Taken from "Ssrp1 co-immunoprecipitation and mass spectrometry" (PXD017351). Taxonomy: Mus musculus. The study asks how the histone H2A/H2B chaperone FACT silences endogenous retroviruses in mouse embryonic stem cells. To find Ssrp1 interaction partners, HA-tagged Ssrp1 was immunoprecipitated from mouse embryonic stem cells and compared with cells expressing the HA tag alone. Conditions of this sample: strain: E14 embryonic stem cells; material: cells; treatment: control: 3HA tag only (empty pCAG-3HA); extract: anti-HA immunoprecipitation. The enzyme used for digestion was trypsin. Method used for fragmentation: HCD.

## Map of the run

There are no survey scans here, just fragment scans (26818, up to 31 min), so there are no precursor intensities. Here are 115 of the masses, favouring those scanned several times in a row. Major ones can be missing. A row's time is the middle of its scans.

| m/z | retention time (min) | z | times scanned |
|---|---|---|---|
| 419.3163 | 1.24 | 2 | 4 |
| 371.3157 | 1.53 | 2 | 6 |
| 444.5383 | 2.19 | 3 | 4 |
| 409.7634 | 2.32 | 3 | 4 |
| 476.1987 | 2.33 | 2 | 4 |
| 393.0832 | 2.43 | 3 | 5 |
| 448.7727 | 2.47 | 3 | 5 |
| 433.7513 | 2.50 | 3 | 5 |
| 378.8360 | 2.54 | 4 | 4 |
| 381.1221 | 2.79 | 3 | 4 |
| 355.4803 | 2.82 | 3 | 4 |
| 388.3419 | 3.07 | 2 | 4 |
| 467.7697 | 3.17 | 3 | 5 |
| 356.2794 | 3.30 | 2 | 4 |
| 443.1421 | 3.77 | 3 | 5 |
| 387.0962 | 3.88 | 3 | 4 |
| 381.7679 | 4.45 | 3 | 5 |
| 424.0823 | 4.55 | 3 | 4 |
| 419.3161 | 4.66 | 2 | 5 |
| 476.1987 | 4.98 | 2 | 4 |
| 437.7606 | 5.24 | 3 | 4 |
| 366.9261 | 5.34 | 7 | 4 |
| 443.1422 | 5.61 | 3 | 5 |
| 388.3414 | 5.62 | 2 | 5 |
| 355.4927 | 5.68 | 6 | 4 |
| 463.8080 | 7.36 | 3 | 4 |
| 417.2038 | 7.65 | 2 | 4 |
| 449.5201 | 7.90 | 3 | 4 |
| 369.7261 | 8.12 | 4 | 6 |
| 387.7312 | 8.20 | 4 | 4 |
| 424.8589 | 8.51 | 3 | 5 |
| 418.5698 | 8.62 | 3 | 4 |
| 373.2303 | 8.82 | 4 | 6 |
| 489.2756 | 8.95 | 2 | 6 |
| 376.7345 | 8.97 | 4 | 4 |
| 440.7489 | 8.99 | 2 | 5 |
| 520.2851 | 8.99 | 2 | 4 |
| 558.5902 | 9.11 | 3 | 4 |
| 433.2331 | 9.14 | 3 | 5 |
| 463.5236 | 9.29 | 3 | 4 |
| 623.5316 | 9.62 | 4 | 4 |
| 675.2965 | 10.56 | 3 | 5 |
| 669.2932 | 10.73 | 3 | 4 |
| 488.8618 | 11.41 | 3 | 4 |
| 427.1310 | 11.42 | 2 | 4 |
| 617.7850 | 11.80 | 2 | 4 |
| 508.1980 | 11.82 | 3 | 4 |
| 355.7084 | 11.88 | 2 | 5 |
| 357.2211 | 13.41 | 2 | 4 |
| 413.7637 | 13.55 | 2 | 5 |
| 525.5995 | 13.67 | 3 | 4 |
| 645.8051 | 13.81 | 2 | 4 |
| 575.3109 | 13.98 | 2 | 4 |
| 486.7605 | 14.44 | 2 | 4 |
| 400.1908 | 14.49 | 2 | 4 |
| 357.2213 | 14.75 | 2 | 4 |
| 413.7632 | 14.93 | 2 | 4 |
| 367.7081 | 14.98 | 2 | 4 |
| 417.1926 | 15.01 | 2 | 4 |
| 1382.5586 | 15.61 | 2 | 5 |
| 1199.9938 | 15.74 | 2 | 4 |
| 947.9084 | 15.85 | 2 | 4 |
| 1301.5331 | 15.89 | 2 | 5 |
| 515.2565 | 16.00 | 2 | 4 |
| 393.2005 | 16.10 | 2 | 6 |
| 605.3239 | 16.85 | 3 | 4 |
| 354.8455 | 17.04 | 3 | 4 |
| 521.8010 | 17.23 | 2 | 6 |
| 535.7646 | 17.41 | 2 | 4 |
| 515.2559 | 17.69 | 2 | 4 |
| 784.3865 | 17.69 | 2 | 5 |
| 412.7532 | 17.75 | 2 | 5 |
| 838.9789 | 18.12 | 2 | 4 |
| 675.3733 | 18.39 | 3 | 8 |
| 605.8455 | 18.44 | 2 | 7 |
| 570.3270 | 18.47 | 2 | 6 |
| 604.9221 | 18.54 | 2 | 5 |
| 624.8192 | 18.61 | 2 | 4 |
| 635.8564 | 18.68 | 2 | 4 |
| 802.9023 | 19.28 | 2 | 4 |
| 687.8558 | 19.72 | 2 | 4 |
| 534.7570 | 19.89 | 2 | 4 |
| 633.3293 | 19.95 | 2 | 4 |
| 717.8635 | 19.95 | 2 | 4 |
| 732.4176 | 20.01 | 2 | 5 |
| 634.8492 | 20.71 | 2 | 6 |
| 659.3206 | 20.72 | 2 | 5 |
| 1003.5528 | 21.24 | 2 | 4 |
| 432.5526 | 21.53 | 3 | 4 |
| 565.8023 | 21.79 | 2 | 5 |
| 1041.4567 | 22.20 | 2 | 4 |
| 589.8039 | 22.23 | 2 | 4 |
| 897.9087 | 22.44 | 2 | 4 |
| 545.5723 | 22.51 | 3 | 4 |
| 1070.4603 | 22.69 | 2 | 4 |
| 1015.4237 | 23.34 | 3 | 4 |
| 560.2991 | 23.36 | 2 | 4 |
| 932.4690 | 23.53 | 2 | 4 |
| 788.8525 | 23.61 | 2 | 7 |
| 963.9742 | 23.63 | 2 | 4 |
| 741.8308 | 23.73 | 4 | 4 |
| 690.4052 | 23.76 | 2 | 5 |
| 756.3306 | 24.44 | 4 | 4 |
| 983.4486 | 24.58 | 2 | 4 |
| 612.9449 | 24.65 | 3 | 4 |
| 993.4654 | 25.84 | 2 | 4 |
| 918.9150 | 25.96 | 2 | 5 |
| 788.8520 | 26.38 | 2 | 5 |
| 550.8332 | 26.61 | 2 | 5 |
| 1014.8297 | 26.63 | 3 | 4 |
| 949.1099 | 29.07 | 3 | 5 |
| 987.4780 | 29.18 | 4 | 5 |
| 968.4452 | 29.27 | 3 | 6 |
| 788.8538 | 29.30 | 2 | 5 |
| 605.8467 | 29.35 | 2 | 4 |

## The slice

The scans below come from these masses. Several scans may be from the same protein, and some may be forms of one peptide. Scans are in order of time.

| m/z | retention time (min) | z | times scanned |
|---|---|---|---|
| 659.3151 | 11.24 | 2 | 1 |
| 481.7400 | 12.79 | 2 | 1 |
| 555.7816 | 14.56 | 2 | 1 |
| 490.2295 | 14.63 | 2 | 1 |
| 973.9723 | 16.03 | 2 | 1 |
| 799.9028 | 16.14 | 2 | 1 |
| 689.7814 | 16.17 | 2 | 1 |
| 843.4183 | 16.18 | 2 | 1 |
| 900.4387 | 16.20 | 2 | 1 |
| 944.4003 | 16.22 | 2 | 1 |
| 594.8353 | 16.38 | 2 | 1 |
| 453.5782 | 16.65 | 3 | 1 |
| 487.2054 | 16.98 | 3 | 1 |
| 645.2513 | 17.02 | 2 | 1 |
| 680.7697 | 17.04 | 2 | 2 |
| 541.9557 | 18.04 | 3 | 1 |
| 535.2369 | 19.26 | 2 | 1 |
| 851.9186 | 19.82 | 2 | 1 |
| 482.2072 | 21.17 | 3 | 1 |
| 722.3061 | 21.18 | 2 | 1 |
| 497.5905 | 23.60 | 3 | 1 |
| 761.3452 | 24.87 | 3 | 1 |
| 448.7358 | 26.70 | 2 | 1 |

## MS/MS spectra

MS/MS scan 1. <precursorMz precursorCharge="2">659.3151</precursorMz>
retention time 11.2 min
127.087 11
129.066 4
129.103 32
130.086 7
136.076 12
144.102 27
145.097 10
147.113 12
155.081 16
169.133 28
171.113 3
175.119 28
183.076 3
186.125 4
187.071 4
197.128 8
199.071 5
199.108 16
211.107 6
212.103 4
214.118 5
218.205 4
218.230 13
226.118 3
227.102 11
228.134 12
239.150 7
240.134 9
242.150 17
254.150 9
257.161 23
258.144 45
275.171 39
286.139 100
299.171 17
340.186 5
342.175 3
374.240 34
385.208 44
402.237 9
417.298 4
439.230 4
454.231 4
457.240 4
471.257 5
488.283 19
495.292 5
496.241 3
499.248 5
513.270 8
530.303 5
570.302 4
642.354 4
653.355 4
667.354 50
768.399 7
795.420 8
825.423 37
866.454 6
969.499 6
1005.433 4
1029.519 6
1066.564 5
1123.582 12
Fragment assignments: none made
Interpretation: no confident match

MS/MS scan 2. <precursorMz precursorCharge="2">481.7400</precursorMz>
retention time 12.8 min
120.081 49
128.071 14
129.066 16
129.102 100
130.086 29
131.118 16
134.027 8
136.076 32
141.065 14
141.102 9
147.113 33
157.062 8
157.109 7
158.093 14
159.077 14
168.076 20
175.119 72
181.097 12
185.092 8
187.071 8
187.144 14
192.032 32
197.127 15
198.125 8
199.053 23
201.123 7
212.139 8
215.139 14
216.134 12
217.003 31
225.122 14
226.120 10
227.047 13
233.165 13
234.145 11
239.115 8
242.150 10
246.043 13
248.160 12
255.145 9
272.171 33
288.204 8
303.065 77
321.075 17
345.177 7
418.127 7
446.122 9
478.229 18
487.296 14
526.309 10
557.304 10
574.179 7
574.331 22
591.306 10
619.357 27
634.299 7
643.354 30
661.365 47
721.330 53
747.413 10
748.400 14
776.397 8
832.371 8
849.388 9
Fragment assignments: 175.119 y1 +R, 288.204 y2 +L, 634.299 y5 +GQC[+58.0055], 721.330 y6 +S, 849.388 y7 +Q, 242.150 b2 +IQ, 157.109 y1-H2O, 158.093 y1-NH3, 225.122 b2-NH3
Interpretation: IQSGQC[+58.0055]LR
Reliability: 90%

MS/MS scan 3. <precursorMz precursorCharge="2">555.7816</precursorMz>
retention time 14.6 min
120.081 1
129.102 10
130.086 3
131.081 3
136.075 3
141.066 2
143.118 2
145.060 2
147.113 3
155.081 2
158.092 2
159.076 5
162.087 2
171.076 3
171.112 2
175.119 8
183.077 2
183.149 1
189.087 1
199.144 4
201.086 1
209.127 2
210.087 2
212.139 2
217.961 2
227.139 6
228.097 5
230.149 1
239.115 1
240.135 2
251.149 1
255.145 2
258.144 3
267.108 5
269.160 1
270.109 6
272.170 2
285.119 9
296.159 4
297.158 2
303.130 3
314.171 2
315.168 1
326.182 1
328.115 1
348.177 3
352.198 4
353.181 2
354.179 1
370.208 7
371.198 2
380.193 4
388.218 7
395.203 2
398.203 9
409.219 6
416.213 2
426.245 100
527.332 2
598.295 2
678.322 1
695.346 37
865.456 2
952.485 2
Fragment assignments: 175.119 y1 +R, 272.170 y2 +P, 426.245 y4 +PG, 598.295 y6 +GD, 695.346 y7 +P, 348.177 y7 2+, 865.456 y9 +GL, 952.485 y10 +S, 159.076 b2 +GT, 303.130 b4 +SG, 416.213 b5 +L, 158.092 y1-NH3, 255.145 y2-NH3, 409.219 y4-NH3, 678.322 y7-NH3, 141.066 b2-H2O, 228.097 b3-H2O, 285.119 b4-H2O, 398.203 b5-H2O, 131.081 a2, 388.218 a5, 143.118 internal-GL-CO, 145.060 internal-SG, 155.081 internal-PG, 171.076 internal-TS-H2O, 171.112 internal-GL, 189.087 internal-TS, 240.135 internal-SGL-H2O, 258.144 internal-SGL, 270.109 internal-PGD
Interpretation: GTSGLPGDPGPR
Reliability: 99%

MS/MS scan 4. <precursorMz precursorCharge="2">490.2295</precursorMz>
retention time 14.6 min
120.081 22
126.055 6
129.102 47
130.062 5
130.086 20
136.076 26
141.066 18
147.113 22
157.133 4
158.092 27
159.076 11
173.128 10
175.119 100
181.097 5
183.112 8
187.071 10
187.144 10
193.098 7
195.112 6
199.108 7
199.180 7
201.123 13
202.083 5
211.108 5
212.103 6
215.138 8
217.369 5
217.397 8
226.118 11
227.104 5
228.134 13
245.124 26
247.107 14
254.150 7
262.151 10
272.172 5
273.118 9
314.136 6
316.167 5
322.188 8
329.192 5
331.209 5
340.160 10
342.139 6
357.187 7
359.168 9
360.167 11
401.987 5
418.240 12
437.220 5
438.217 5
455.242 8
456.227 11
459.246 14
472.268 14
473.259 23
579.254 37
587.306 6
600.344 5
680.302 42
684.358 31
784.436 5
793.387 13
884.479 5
Fragment assignments: 175.119 y1 +R, 331.209 y3 +GV, 418.240 y4 +S, 579.254 y5 +C[+58.0055], 680.302 y6 +T, 793.387 y7 +L, 187.071 b2 +AD, 158.092 y1-NH3, 159.076 a2
Interpretation: ADLTC[+58.0055]SGVR
Reliability: 90%

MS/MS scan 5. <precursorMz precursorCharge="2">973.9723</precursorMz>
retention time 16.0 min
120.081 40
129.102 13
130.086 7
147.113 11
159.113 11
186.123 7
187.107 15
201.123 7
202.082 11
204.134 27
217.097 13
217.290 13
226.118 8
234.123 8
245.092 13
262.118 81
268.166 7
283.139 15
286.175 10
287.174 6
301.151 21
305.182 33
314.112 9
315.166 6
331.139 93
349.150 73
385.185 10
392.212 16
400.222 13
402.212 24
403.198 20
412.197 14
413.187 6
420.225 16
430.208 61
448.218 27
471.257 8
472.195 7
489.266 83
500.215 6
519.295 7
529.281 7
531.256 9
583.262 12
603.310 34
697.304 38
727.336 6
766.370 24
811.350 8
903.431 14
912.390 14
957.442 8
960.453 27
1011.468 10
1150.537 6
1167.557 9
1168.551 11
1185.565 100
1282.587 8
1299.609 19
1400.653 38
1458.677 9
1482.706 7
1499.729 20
Fragment assignments: 147.113 y1 +K, 204.134 y2 +G, 305.182 y3 +T, 392.212 y4 +S, 489.266 y5 +P, 603.310 y6 +N, 766.370 y7 +Y, 903.431 y8 +H, 960.453 y9 +G, 1185.565 y11 +PQ, 1299.609 y12 +N, 1400.653 y13 +T, 1499.729 y14 +V, 262.118 b2 +FN, 349.150 b3 +S, 448.218 b4 +V, 1458.677 b13, 129.102 y1-H2O, 130.086 y1-NH3, 186.123 y2-H2O, 187.107 y2-NH3, 287.174 y3-H2O, 471.257 y5-H2O, 1167.557 y11-H2O, 1282.587 y12-NH3, 1482.706 y14-NH3, 245.092 b2-NH3, 331.139 b3-H2O, 430.208 b4-H2O, 529.281 b5-H2O, 234.123 a2, 420.225 a4, 201.123 internal-VT, 202.082 internal-NS, 226.118 internal-PQ, 268.166 internal-SVV-H2O, 283.139 internal-PQG, 286.175 internal-SVV, 301.151 internal-NSV, 315.166 internal-VTN, 400.222 internal-NSVV, 472.195 internal-GHYN, 583.262 internal-PQGHY, 697.304 internal-PQGHYN, 120.081 immonium F, 1168.551 y11-H2O 13C
Interpretation: FNSVVTNPQGHYNPSTGK
Reliability: 99%

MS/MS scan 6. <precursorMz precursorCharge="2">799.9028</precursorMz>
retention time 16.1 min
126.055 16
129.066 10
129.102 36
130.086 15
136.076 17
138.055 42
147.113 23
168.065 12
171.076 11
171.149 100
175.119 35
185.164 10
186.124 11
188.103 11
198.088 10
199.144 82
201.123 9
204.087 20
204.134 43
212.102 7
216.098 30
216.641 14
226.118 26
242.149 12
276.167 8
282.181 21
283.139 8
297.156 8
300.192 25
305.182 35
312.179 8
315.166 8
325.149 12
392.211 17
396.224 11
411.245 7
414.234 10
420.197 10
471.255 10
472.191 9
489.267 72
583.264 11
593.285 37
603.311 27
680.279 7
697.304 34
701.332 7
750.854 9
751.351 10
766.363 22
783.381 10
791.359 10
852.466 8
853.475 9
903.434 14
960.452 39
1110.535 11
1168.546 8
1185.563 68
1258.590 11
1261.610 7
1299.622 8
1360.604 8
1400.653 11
Compared with scan 5, the neutral mass is about 348.14 Da lighter. The peaks in common include that scan's y3, y4, y5, y6, y8, y9, y11 and y13. Moved by the same mass: scan 5's b13 to 1110.535 (b10 here).
Fragment assignments: 147.113 y1 +K, 204.134 y2 +G, 305.182 y3 +T, 392.211 y4 +S, 489.267 y5 +P, 603.311 y6 +N, 903.434 y8 +HY, 960.452 y9 +G, 1185.563 y11 +PQ, 593.285 y11 2+, 1400.653 y13 +TN, 199.144 b2 +VV, 300.192 b3 +T, 414.234 b4 +N, 1110.535 b10, 129.102 y1-H2O, 130.086 y1-NH3, 186.124 y2-H2O, 471.255 y5-H2O, 1168.546 y11-NH3, 282.181 b3-H2O, 396.224 b4-H2O, 171.149 a2, 188.103 internal-TN-CO, 198.088 internal-TN-H2O, 201.123 internal-VT, 212.102 internal-NP, 216.098 internal-TN, 226.118 internal-PQ, 283.139 internal-PQG, 297.156 internal-VTN-H2O, 315.166 internal-VTN, 420.197 internal-PQGH, 472.191 internal-GHYN, 583.264 internal-PQGHY, 697.304 internal-PQGHYN, 136.076 immonium Y
Interpretation: VVTNPQGHYNPSTGK
Reliability: 99%

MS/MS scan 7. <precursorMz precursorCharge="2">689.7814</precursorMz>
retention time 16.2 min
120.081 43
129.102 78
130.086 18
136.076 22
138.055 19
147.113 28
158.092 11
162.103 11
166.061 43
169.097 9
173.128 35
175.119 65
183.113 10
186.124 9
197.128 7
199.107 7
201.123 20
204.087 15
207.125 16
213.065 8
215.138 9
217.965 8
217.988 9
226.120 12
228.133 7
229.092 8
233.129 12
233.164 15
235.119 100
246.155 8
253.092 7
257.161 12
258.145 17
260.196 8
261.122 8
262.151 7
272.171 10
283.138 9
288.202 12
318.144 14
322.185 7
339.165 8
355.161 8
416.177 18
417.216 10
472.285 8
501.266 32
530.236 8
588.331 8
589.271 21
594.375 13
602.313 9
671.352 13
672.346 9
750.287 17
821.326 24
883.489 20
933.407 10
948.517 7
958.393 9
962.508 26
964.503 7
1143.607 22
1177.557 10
Fragment assignments: 175.119 y1 +R, 589.271 y5, 750.287 y6 +C[+58.0055], 821.326 y7 +A, 958.393 y8 +H, 158.092 y1-NH3, 120.081 immonium F
Interpretation: ASFDHAC[+58.0055]PVC[+58.0055]GR
Reliability: 90%

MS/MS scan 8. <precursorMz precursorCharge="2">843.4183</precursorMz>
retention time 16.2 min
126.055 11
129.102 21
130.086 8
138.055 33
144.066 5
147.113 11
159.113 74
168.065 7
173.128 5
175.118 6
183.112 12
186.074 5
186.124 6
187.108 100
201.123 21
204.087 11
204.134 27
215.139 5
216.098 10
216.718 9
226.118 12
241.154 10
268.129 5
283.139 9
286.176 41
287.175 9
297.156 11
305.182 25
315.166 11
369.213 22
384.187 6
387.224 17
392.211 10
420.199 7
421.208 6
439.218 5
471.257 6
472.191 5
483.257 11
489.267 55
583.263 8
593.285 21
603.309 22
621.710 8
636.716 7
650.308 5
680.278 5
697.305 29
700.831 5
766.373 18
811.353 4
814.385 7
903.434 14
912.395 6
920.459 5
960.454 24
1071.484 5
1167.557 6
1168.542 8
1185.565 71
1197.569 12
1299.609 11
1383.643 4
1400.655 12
Against scan 6, the neutral mass is about 87.03 Da heavier. Shared peaks include scan 6's y4, y5, y6, y8, y9, y11, y11 2+ and y13. Moved by the same mass: scan 6's b2 to 286.176 (b3 here), b3 to 387.224 (b4 here), b10 to 1197.569 (b11 here).
Fragment assignments: 147.113 y1 +K, 204.134 y2 +G, 305.182 y3 +T, 392.211 y4 +S, 489.267 y5 +P, 603.309 y6 +N, 766.373 y7 +Y, 903.434 y8 +H, 960.454 y9 +G, 1185.565 y11 +PQ, 593.285 y11 2+, 1299.609 y12 +N, 650.308 y12 2+, 1400.655 y13 +T, 700.831 y13 2+, 187.108 b2 +SV, 286.176 b3 +V, 387.224 b4 +T, 920.459 b9, 1197.569 b11 +YN, 129.102 y1-H2O, 130.086 y1-NH3, 186.124 y2-H2O, 287.175 y3-H2O, 471.257 y5-H2O, 1071.484 y10-NH3, 1167.557 y11-H2O, 1168.542 y11-NH3, 369.213 b4-H2O, 483.257 b5-H2O, 159.113 a2, 173.128 internal-VT-CO, 183.112 internal-VT-H2O, 201.123 internal-VT, 216.098 internal-TN, 226.118 internal-PQ, 283.139 internal-PQG, 297.156 internal-VTN-H2O, 315.166 internal-VTN, 420.199 internal-PQGH, 472.191 internal-GHYN, 583.263 internal-PQGHY, 697.305 internal-PQGHYN
Interpretation: SVVTNPQGHYNPSTGK
Reliability: 99%

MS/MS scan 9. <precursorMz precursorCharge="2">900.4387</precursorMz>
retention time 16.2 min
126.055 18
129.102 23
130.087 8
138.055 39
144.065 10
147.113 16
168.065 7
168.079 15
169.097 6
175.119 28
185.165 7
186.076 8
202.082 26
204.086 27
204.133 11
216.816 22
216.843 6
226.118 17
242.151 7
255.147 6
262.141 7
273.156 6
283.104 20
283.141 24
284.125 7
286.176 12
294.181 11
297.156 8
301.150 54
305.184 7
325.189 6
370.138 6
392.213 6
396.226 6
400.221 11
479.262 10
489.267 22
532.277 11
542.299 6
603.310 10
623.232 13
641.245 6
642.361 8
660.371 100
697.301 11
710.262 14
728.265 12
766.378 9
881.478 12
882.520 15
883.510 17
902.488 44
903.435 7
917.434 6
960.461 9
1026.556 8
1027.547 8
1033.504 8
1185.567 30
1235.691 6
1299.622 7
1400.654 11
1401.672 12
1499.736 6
Against scan 8, the neutral mass is about 114.04 Da heavier. The peaks in common include scan 8's y5, y6, y7, y8, y9, y11, y12 and y13. Shifted by that mass: that scan's b2 to 301.150 (b3 here), b3 to 400.221 (b4 here).
Fragment assignments: 147.113 y1 +K, 204.133 y2 +G, 305.184 y3 +T, 392.213 y4 +S, 489.267 y5 +P, 603.310 y6 +N, 766.378 y7 +Y, 903.435 y8 +H, 960.461 y9 +G, 1185.567 y11 +PQ, 1299.622 y12 +N, 1400.654 y13 +T, 1499.736 y14 +V, 202.082 b2 +NS, 301.150 b3 +V, 400.221 b4 +V, 129.102 y1-H2O, 130.087 y1-NH3, 283.141 b3-H2O, 284.125 b3-NH3, 273.156 a3, 286.176 internal-SVV
Interpretation: NSVVTNPQGHYNPSTGK
Reliability: 99%

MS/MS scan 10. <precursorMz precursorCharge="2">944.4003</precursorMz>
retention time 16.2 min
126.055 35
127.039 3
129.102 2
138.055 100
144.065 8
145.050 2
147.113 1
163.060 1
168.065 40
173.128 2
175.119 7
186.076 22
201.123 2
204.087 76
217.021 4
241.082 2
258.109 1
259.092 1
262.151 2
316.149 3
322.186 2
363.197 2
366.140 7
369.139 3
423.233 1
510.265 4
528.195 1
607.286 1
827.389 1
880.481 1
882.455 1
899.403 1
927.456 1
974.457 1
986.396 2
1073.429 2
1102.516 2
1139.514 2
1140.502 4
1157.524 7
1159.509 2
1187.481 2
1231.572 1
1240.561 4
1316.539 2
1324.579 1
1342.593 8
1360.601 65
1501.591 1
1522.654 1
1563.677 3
Fragment assignments: 175.119 y1 +R, 262.151 y2 +S, 363.197 y3 +T, 510.265 y4 +F, 986.396 y8, 1073.429 y9 +S, 1187.481 y10 +N, 1501.591 y13 +GQE, 201.123 b2 +SL, 316.149 b3 +D, 607.286 y5-NH3, 173.128 a2
Interpretation: SLDAGQENSSNC[+58.0055]NFTSR
Reliability: 90%

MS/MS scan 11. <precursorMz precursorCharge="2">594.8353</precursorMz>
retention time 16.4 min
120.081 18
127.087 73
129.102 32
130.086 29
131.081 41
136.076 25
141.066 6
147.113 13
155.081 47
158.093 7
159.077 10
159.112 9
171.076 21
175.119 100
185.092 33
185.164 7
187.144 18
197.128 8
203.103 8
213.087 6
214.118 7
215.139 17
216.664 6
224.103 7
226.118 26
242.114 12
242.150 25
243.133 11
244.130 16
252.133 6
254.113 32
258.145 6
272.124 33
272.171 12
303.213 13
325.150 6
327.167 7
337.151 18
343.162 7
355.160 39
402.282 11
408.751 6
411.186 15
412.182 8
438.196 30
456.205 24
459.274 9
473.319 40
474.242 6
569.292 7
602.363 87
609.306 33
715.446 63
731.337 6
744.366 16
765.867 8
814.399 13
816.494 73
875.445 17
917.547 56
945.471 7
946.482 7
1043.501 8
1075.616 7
Fragment assignments: 175.119 y1 +R, 303.213 y2 +K, 402.282 y3 +V, 473.319 y4 +A, 602.363 y5 +E, 715.446 y6 +I, 816.494 y7 +T, 408.751 y7 2+, 917.547 y8 +T, 459.274 y8 2+, 1075.616 y10 +GT, 171.076 b2 +(+42.01)-AG, 272.124 b3 +T, 158.093 y1-NH3, 254.113 b3-H2O, 355.160 b4-H2O, 456.205 b5-H2O, 569.292 b6-H2O, 244.130 a3, 131.081 internal-GT-CO, 141.066 internal-GT-H2O, 159.077 internal-GT, 185.092 internal-TT-H2O, 187.144 internal-TI-CO, 197.128 internal-TI-H2O, 203.103 internal-TT, 215.139 internal-TI, 243.133 internal-IE
Interpretation: (+42.01)-AGTTTIEAVKR
Reliability: 99%

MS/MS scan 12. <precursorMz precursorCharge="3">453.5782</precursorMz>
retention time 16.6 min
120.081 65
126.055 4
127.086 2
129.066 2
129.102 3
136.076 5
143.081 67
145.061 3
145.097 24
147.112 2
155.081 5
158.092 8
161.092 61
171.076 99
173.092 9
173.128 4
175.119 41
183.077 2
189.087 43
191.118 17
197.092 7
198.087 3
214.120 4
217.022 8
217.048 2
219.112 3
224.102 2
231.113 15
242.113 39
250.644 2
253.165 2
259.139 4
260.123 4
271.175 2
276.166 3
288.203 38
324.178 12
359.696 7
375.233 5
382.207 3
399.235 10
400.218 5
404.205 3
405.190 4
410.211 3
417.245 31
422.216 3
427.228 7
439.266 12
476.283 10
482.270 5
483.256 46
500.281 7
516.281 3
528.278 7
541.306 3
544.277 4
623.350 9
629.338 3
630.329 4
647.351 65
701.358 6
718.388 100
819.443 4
Fragment assignments: 175.119 y1 +R, 276.166 y2 +T, 375.233 y3 +V, 476.283 y4 +T, 623.350 y5 +F, 143.081 b2 2+ +QK(+27.99), 422.216 b3 +H, 158.092 y1-NH3, 259.139 y2-NH3, 404.205 b3-H2O, 405.190 b3-NH3, 120.081 immonium F
Interpretation: QK(+27.99)HQSVFTVTR
Reliability: 30%

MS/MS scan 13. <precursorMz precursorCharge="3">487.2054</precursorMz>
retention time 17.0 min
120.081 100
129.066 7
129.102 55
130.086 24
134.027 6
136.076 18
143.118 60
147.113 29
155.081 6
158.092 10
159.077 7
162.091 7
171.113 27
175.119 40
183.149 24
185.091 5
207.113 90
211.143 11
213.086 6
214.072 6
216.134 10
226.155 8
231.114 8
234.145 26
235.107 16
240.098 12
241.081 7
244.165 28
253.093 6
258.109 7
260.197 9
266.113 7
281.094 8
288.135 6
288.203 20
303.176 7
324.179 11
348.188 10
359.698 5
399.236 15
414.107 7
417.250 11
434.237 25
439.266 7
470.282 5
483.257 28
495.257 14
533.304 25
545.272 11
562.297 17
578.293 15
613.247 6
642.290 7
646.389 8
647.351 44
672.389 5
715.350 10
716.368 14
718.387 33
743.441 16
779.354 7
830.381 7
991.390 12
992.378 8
Fragment assignments: 147.113 y1 +K, 234.145 y2 +S, 348.188 y3 +N, 495.257 y4 +F, 642.290 y5 +M[+15.9949], 779.354 y6 +H, 171.113 b2 +VA, 129.102 y1-H2O, 130.086 y1-NH3, 216.134 y2-H2O, 578.293 y5-CH4SO, 715.350 y6-CH4SO, 830.381 y7-CH4SO, 991.390 y8-CH4SO, 143.118 a2, 414.107 internal-C[+58.0055]DH, 120.081 immonium F
Interpretation: VASFC[+58.0055]DHM[+15.9949]FNSK
Reliability: 90%

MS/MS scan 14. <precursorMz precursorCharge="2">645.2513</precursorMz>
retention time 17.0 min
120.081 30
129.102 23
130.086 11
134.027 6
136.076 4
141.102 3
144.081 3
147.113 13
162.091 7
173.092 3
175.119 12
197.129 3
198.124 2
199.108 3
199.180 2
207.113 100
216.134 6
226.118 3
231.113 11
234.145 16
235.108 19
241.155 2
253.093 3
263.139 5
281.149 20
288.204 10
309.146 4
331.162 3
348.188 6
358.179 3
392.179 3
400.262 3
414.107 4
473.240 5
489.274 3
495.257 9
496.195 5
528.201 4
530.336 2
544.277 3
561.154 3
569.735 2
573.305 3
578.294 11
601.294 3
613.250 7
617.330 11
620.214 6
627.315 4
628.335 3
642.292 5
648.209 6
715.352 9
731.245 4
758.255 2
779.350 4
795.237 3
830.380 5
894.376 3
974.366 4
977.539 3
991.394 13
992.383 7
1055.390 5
Against scan 13, the neutral mass is about 170.11 Da lighter. The peaks in common include scan 13's y1, y2, y3, y4, y5 and y6.
Fragment assignments: 147.113 y1 +K, 234.145 y2 +S, 348.188 y3 +N, 495.257 y4 +F, 642.292 y5 +M[+15.9949], 779.350 y6 +H, 894.376 y7 +D, 1055.390 y8 +C[+58.0055], 528.201 y8 2+, 235.108 b2 +SF, 648.209 b5 +C[+58.0055]DH, 795.237 b6 +M[+15.9949], 129.102 y1-H2O, 130.086 y1-NH3, 216.134 y2-H2O, 331.162 y3-NH3, 578.294 y5-CH4SO, 715.352 y6-CH4SO, 830.380 y7-CH4SO, 991.394 y8-CH4SO, 731.245 b6-CH4SO, 207.113 a2, 620.214 a5, 613.250 precursor-CH4SO 2+, 253.093 internal-DH, 414.107 internal-C[+58.0055]DH, 120.081 immonium F
Interpretation: SFC[+58.0055]DHM[+15.9949]FNSK
Reliability: 90%

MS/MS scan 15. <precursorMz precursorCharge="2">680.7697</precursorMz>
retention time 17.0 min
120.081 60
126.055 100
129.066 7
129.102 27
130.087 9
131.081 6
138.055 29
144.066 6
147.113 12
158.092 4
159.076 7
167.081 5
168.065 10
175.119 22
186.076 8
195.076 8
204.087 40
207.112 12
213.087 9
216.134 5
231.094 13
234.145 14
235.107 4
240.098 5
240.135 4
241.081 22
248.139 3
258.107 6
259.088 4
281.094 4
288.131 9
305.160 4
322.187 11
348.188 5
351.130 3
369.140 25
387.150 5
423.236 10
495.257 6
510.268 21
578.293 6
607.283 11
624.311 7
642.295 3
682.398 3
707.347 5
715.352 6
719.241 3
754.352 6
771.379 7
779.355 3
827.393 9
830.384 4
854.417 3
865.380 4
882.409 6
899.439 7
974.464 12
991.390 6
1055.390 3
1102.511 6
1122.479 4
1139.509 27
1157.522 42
Compared with scan 14, the neutral mass is about 71.04 Da heavier. The peaks in common include that scan's y1, y2, y3, y4, y5, y6 and y8. Shifted by that mass: that scan's b5 to 719.241 (b6 here).
Fragment assignments: 147.113 y1 +K, 234.145 y2 +S, 348.188 y3 +N, 495.257 y4 +F, 642.295 y5 +M[+15.9949], 779.355 y6 +H, 1055.390 y8 +C[+58.0055]D, 159.076 b2 +AS, 719.241 b6, 129.102 y1-H2O, 130.087 y1-NH3, 216.134 y2-H2O, 578.293 y5-CH4SO, 715.352 y6-CH4SO, 830.384 y7-CH4SO, 991.390 y8-CH4SO, 288.131 b3-H2O, 131.081 a2, 120.081 immonium F
Interpretation: ASFC[+58.0055]DHM[+15.9949]FNSK
Reliability: 90%

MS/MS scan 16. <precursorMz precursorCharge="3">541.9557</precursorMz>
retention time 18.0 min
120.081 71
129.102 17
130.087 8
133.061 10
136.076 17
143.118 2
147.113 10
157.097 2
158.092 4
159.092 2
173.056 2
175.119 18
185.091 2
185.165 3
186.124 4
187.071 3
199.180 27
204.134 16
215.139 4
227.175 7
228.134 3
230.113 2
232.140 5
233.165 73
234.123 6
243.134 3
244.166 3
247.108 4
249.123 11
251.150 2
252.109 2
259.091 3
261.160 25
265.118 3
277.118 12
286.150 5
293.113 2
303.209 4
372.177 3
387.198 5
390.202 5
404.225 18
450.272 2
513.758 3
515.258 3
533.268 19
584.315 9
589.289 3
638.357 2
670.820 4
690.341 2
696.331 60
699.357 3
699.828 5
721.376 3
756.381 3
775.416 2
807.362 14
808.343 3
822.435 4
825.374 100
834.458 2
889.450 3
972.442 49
Fragment assignments: 147.113 y1 +K, 204.134 y2 +G, 450.272 y4 +FV, 638.357 y6 +ST, 775.416 y7 +H, 889.450 y8 +N, 513.758 y9 2+ +H, 699.357 y12 2+ +EEI, 227.175 b2 +LL, 129.102 y1-H2O, 130.087 y1-NH3, 186.124 y2-H2O, 690.341 y12-H2O 2+, 199.180 a2, 372.177 internal-LEE, 120.081 immonium F
Interpretation: LLEEIHNHSTFVGK
Reliability: 99%

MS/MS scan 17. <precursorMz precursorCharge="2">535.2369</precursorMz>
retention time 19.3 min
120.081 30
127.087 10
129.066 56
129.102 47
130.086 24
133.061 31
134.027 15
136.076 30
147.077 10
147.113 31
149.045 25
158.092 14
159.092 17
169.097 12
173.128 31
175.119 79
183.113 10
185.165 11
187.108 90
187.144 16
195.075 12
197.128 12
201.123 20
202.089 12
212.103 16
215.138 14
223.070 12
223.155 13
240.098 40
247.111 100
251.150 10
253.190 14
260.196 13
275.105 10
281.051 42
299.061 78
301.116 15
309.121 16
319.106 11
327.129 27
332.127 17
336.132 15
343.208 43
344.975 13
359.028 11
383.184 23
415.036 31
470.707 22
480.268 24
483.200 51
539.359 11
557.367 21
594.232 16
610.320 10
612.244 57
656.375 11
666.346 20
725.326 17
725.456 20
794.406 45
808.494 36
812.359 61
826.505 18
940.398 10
Fragment assignments: 175.119 y1 +R, 336.132 y2 +C[+58.0055], 483.200 y3 +F, 612.244 y4 +E, 725.326 y5 +L, 812.359 y6 +S, 470.707 y7 2+ +Q, 158.092 y1-NH3, 319.106 y2-NH3, 594.232 y4-H2O, 240.098 b2-H2O, 327.129 b3-H2O, 120.081 immonium F
Interpretation: EQSLEFC[+58.0055]R
Reliability: 90%

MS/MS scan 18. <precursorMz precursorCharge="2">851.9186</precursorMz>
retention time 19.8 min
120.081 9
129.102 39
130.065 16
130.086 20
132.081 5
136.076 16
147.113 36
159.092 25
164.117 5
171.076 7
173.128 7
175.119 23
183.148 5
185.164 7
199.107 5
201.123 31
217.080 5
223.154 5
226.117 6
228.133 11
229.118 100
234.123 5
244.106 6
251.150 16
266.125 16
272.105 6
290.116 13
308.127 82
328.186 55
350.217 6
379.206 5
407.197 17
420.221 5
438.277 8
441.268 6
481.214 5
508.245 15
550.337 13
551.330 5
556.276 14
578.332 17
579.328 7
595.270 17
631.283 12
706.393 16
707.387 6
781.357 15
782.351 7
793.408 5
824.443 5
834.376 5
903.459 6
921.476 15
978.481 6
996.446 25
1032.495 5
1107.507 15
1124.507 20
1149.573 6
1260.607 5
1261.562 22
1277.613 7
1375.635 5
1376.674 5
Fragment assignments: 147.113 y1 +K, 308.127 y2 +C[+58.0055], 407.197 y3 +V, 508.245 y4 +T, 595.270 y5 +S, 781.357 y6 +W, 996.446 y8 +SQ, 1124.507 y9 +Q, 1261.562 y10 +H, 631.283 y10 2+, 229.118 b2 +VE, 328.186 b3 +V, 441.268 b4 +L, 578.332 b5 +H, 706.393 b6 +Q, 793.408 b7 +S, 921.476 b8 +Q, 129.102 y1-H2O, 130.086 y1-NH3, 290.116 y2-H2O, 903.459 b8-H2O, 1277.613 b11-H2O, 1376.674 b12-H2O, 201.123 a2, 550.337 a5, 223.154 internal-LH-CO, 251.150 internal-LH, 266.125 internal-HQ, 350.217 internal-VLH, 379.206 internal-LHQ, 481.214 internal-HQSQ, 159.092 immonium W
Interpretation: VEVLHQSQWSTVC[+58.0055]K picked at isotope +1
Reliability: 90%

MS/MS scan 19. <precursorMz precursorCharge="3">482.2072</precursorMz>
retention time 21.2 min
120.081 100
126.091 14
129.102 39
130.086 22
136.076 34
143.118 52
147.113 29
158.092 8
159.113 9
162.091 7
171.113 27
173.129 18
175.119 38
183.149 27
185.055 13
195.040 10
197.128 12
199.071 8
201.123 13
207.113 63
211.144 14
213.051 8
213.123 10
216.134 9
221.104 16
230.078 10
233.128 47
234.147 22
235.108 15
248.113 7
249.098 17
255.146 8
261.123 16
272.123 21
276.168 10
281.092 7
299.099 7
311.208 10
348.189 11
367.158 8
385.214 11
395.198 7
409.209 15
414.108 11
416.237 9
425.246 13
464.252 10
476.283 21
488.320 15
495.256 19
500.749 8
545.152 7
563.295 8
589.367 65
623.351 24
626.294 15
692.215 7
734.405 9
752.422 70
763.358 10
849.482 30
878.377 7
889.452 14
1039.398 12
Fragment assignments: 147.113 y1 +K, 234.147 y2 +S, 348.189 y3 +N, 495.256 y4 +F, 626.294 y5 +M, 763.358 y6 +H, 878.377 y7 +D, 1039.398 y8 +C[+58.0055], 171.113 b2 +VA, 129.102 y1-H2O, 130.086 y1-NH3, 216.134 y2-H2O, 143.118 a2, 414.108 internal-C[+58.0055]DH, 545.152 internal-C[+58.0055]DHM, 120.081 immonium F
Interpretation: VASFC[+58.0055]DHMFNSK picked at isotope +1
Reliability: 90%

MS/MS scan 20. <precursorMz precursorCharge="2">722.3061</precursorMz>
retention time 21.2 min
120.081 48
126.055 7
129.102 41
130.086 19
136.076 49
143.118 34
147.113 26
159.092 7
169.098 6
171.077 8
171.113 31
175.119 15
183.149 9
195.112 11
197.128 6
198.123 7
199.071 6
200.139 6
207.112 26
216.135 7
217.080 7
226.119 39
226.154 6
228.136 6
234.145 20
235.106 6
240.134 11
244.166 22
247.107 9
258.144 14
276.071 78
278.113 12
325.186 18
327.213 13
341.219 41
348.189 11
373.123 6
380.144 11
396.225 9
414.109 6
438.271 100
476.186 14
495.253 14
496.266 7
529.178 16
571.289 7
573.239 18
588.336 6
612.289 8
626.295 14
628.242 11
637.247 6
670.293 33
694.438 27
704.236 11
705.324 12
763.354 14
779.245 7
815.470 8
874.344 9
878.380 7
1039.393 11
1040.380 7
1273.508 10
Compared with scan 13, this peptide measures about 16.00 Da lighter. Shared peaks include that scan's b2, y1, y2, y3 and y4. Moved by the same mass: that scan's y5 to 626.295, y6 to 763.354.
Fragment assignments: 147.113 y1 +K, 234.145 y2 +S, 348.189 y3 +N, 495.253 y4 +F, 626.295 y5 +M, 763.354 y6 +H, 878.380 y7 +D, 1039.393 y8 +C[+58.0055], 1273.508 y10 +SF, 637.247 y10 2+, 171.113 b2 +VA, 258.144 b3 +S, 129.102 y1-H2O, 130.086 y1-NH3, 216.135 y2-H2O, 628.242 y10-H2O 2+, 240.134 b3-H2O, 143.118 a2, 414.109 internal-C[+58.0055]DH, 120.081 immonium F
Interpretation: VASFC[+58.0055]DHMFNSK
Reliability: 90%

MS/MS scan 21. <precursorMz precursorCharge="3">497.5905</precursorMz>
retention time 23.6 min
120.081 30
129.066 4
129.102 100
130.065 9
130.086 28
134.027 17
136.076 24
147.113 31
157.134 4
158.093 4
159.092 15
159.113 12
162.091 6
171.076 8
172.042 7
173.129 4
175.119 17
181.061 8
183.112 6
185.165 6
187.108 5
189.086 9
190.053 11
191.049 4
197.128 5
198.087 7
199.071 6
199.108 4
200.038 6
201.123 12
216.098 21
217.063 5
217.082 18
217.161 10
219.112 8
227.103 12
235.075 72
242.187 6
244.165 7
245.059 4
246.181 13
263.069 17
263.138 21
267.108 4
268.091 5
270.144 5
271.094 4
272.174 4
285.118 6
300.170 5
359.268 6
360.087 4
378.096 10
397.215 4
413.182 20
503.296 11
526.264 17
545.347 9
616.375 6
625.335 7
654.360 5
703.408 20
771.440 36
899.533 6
Fragment assignments: 147.113 y1 +K, 246.181 y2 +V, 359.268 y3 +L, 545.347 y4 +W, 771.440 y6 +PE, 899.533 y7 +K, 263.069 b2 +TC[+58.0055], 129.102 y1-H2O, 130.086 y1-NH3, 245.059 b2-H2O, 235.075 a2, 360.087 internal-C[+58.0055]TD-H2O, 378.096 internal-C[+58.0055]TD, 413.182 internal-PEW, 526.264 internal-PEWL, 625.335 internal-PEWLV, 159.092 immonium W
Interpretation: TC[+58.0055]TDIKPEWLVK
Reliability: 90%

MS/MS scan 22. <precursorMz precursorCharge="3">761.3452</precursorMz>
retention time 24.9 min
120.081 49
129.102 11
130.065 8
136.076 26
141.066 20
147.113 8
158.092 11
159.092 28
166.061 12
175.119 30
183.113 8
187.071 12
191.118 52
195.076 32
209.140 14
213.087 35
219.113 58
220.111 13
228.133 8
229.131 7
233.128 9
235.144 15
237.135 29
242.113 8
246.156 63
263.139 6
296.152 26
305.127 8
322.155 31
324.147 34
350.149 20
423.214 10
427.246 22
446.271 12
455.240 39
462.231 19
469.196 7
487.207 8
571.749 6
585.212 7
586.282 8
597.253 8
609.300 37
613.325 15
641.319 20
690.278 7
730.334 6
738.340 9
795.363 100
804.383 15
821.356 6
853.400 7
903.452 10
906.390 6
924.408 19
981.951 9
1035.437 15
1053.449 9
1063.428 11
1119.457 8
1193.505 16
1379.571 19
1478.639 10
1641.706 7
Fragment assignments: 175.119 y1 +R, 246.156 y2 +A, 462.231 y4 +SE, 1193.505 y11, 597.253 y11 2+, 1379.571 y13 +GE, 1478.639 y14 +V, 1641.706 y15 +Y, 821.356 y15 2+, 219.113 b2 +AF, 455.240 b4 +VH, 641.319 b5 +W, 804.383 b6 +Y, 903.452 b7 +V, 158.092 y1-NH3, 229.131 y2-NH3, 730.334 y7-NH3, 1119.457 y10-NH3, 191.118 a2, 427.246 a4, 613.325 a5, 187.071 internal-GE, 209.140 internal-VH-CO, 235.144 internal-YV-CO, 237.135 internal-VH, 263.139 internal-YV, 296.152 internal-HW-CO, 322.155 internal-WY-CO, 324.147 internal-HW, 350.149 internal-WY, 423.214 internal-VHW, 487.207 internal-HWY, 120.081 immonium F, 136.076 immonium Y, 159.092 immonium W
Interpretation: AFVHWYVGEGMEEGEVSEAR
Reliability: 40%

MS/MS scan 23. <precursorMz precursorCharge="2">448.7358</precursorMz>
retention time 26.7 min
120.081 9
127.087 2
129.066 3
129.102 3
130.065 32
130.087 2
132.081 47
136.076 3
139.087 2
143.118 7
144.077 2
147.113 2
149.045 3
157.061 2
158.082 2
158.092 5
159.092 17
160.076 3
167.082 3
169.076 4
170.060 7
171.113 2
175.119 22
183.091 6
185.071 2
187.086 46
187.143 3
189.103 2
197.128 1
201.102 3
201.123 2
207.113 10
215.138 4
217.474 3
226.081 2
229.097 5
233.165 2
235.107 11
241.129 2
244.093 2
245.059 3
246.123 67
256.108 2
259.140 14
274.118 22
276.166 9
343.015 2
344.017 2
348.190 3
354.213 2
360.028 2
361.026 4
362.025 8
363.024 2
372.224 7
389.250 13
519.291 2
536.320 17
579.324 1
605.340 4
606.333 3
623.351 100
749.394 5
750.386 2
Fragment assignments: 175.119 y1 +R, 276.166 y2 +T, 389.250 y3 +L, 536.320 y4 +F, 623.351 y5 +S, 274.118 b2 +SW, 158.092 y1-NH3, 259.140 y2-NH3, 372.224 y3-NH3, 519.291 y4-NH3, 605.340 y5-H2O, 256.108 b2-H2O, 246.123 a2, 187.143 internal-LT-CO, 197.128 internal-LT-H2O, 207.113 internal-SF-CO, 215.138 internal-LT, 235.107 internal-SF, 348.190 internal-SFL, 120.081 immonium F, 159.092 immonium W
Interpretation: SWSFLTR
Reliability: 99%

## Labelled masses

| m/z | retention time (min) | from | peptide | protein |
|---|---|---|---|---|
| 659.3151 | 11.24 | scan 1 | unknown | - |
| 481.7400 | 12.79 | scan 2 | IQSGQC[+58.0055]LR | Smu1 |
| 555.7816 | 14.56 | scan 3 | GTSGLPGDPGPR | C1qc |
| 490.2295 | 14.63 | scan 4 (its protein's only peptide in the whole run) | ADLTC[+58.0055]SGVR | Znhit6 (rests on one peptide) |
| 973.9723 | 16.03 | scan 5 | FNSVVTNPQGHYNPSTGK | C1qc |
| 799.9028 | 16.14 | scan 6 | VVTNPQGHYNPSTGK | C1qc |
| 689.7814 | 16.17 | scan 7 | ASFDHAC[+58.0055]PVC[+58.0055]GR | Znf219 |
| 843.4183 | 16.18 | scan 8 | SVVTNPQGHYNPSTGK | C1qc |
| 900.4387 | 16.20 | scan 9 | NSVVTNPQGHYNPSTGK | C1qc |
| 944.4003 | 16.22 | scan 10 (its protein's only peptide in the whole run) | SLDAGQENSSNC[+58.0055]NFTSR | Zbtb44 (rests on one peptide) |
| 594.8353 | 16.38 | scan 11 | (+42.01)-AGTTTIEAVKR | Tpm3-rs7 |
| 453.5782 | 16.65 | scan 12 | QK(+27.99)HQSVFTVTR (only a guess) | C1qc, if the peptide is right |
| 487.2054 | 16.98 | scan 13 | VASFC[+58.0055]DHM[+15.9949]FNSK | C1qc |
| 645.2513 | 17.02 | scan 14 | SFC[+58.0055]DHM[+15.9949]FNSK | C1qc |
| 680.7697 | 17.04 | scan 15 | ASFC[+58.0055]DHM[+15.9949]FNSK | C1qc |
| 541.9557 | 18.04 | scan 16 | LLEEIHNHSTFVGK | Gjc1 (or a close relative) |
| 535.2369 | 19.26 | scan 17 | EQSLEFC[+58.0055]R | Cd5l |
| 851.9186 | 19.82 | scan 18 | VEVLHQSQWSTVC[+58.0055]K picked at isotope +1 | Cd5l |
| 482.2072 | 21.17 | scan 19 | VASFC[+58.0055]DHMFNSK picked at isotope +1 | C1qc |
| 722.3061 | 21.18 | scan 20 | VASFC[+58.0055]DHMFNSK | C1qc |
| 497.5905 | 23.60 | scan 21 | TC[+58.0055]TDIKPEWLVK | Dhx15 |
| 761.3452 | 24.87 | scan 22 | AFVHWYVGEGMEEGEVSEAR (only a guess) | - |
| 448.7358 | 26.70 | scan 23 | SWSFLTR | Gjc1 (or a close relative) |

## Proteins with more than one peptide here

- Scans 3, 5, 6, 8, 9, 13, 14, 15, 19 and 20: 8 peptides of Complement C1q subcomponent subunit C (C1qc, Q02105). These scans cover residues 92-103, 141-158 and 190-201 of its 246 residues. Scan 12 may belong here too.
- Scans 16 and 23: 2 peptides of Gap junction gamma-1 protein (Gjc1, P28229). These scans cover residues 2-22 of its 396 residues. Each could also come from a close relative.
- Scans 17 and 18: 2 peptides of CD5 antigen-like (Cd5l, Q9QWK4). These scans cover residues 154-167 and 321-328 of its 352 residues.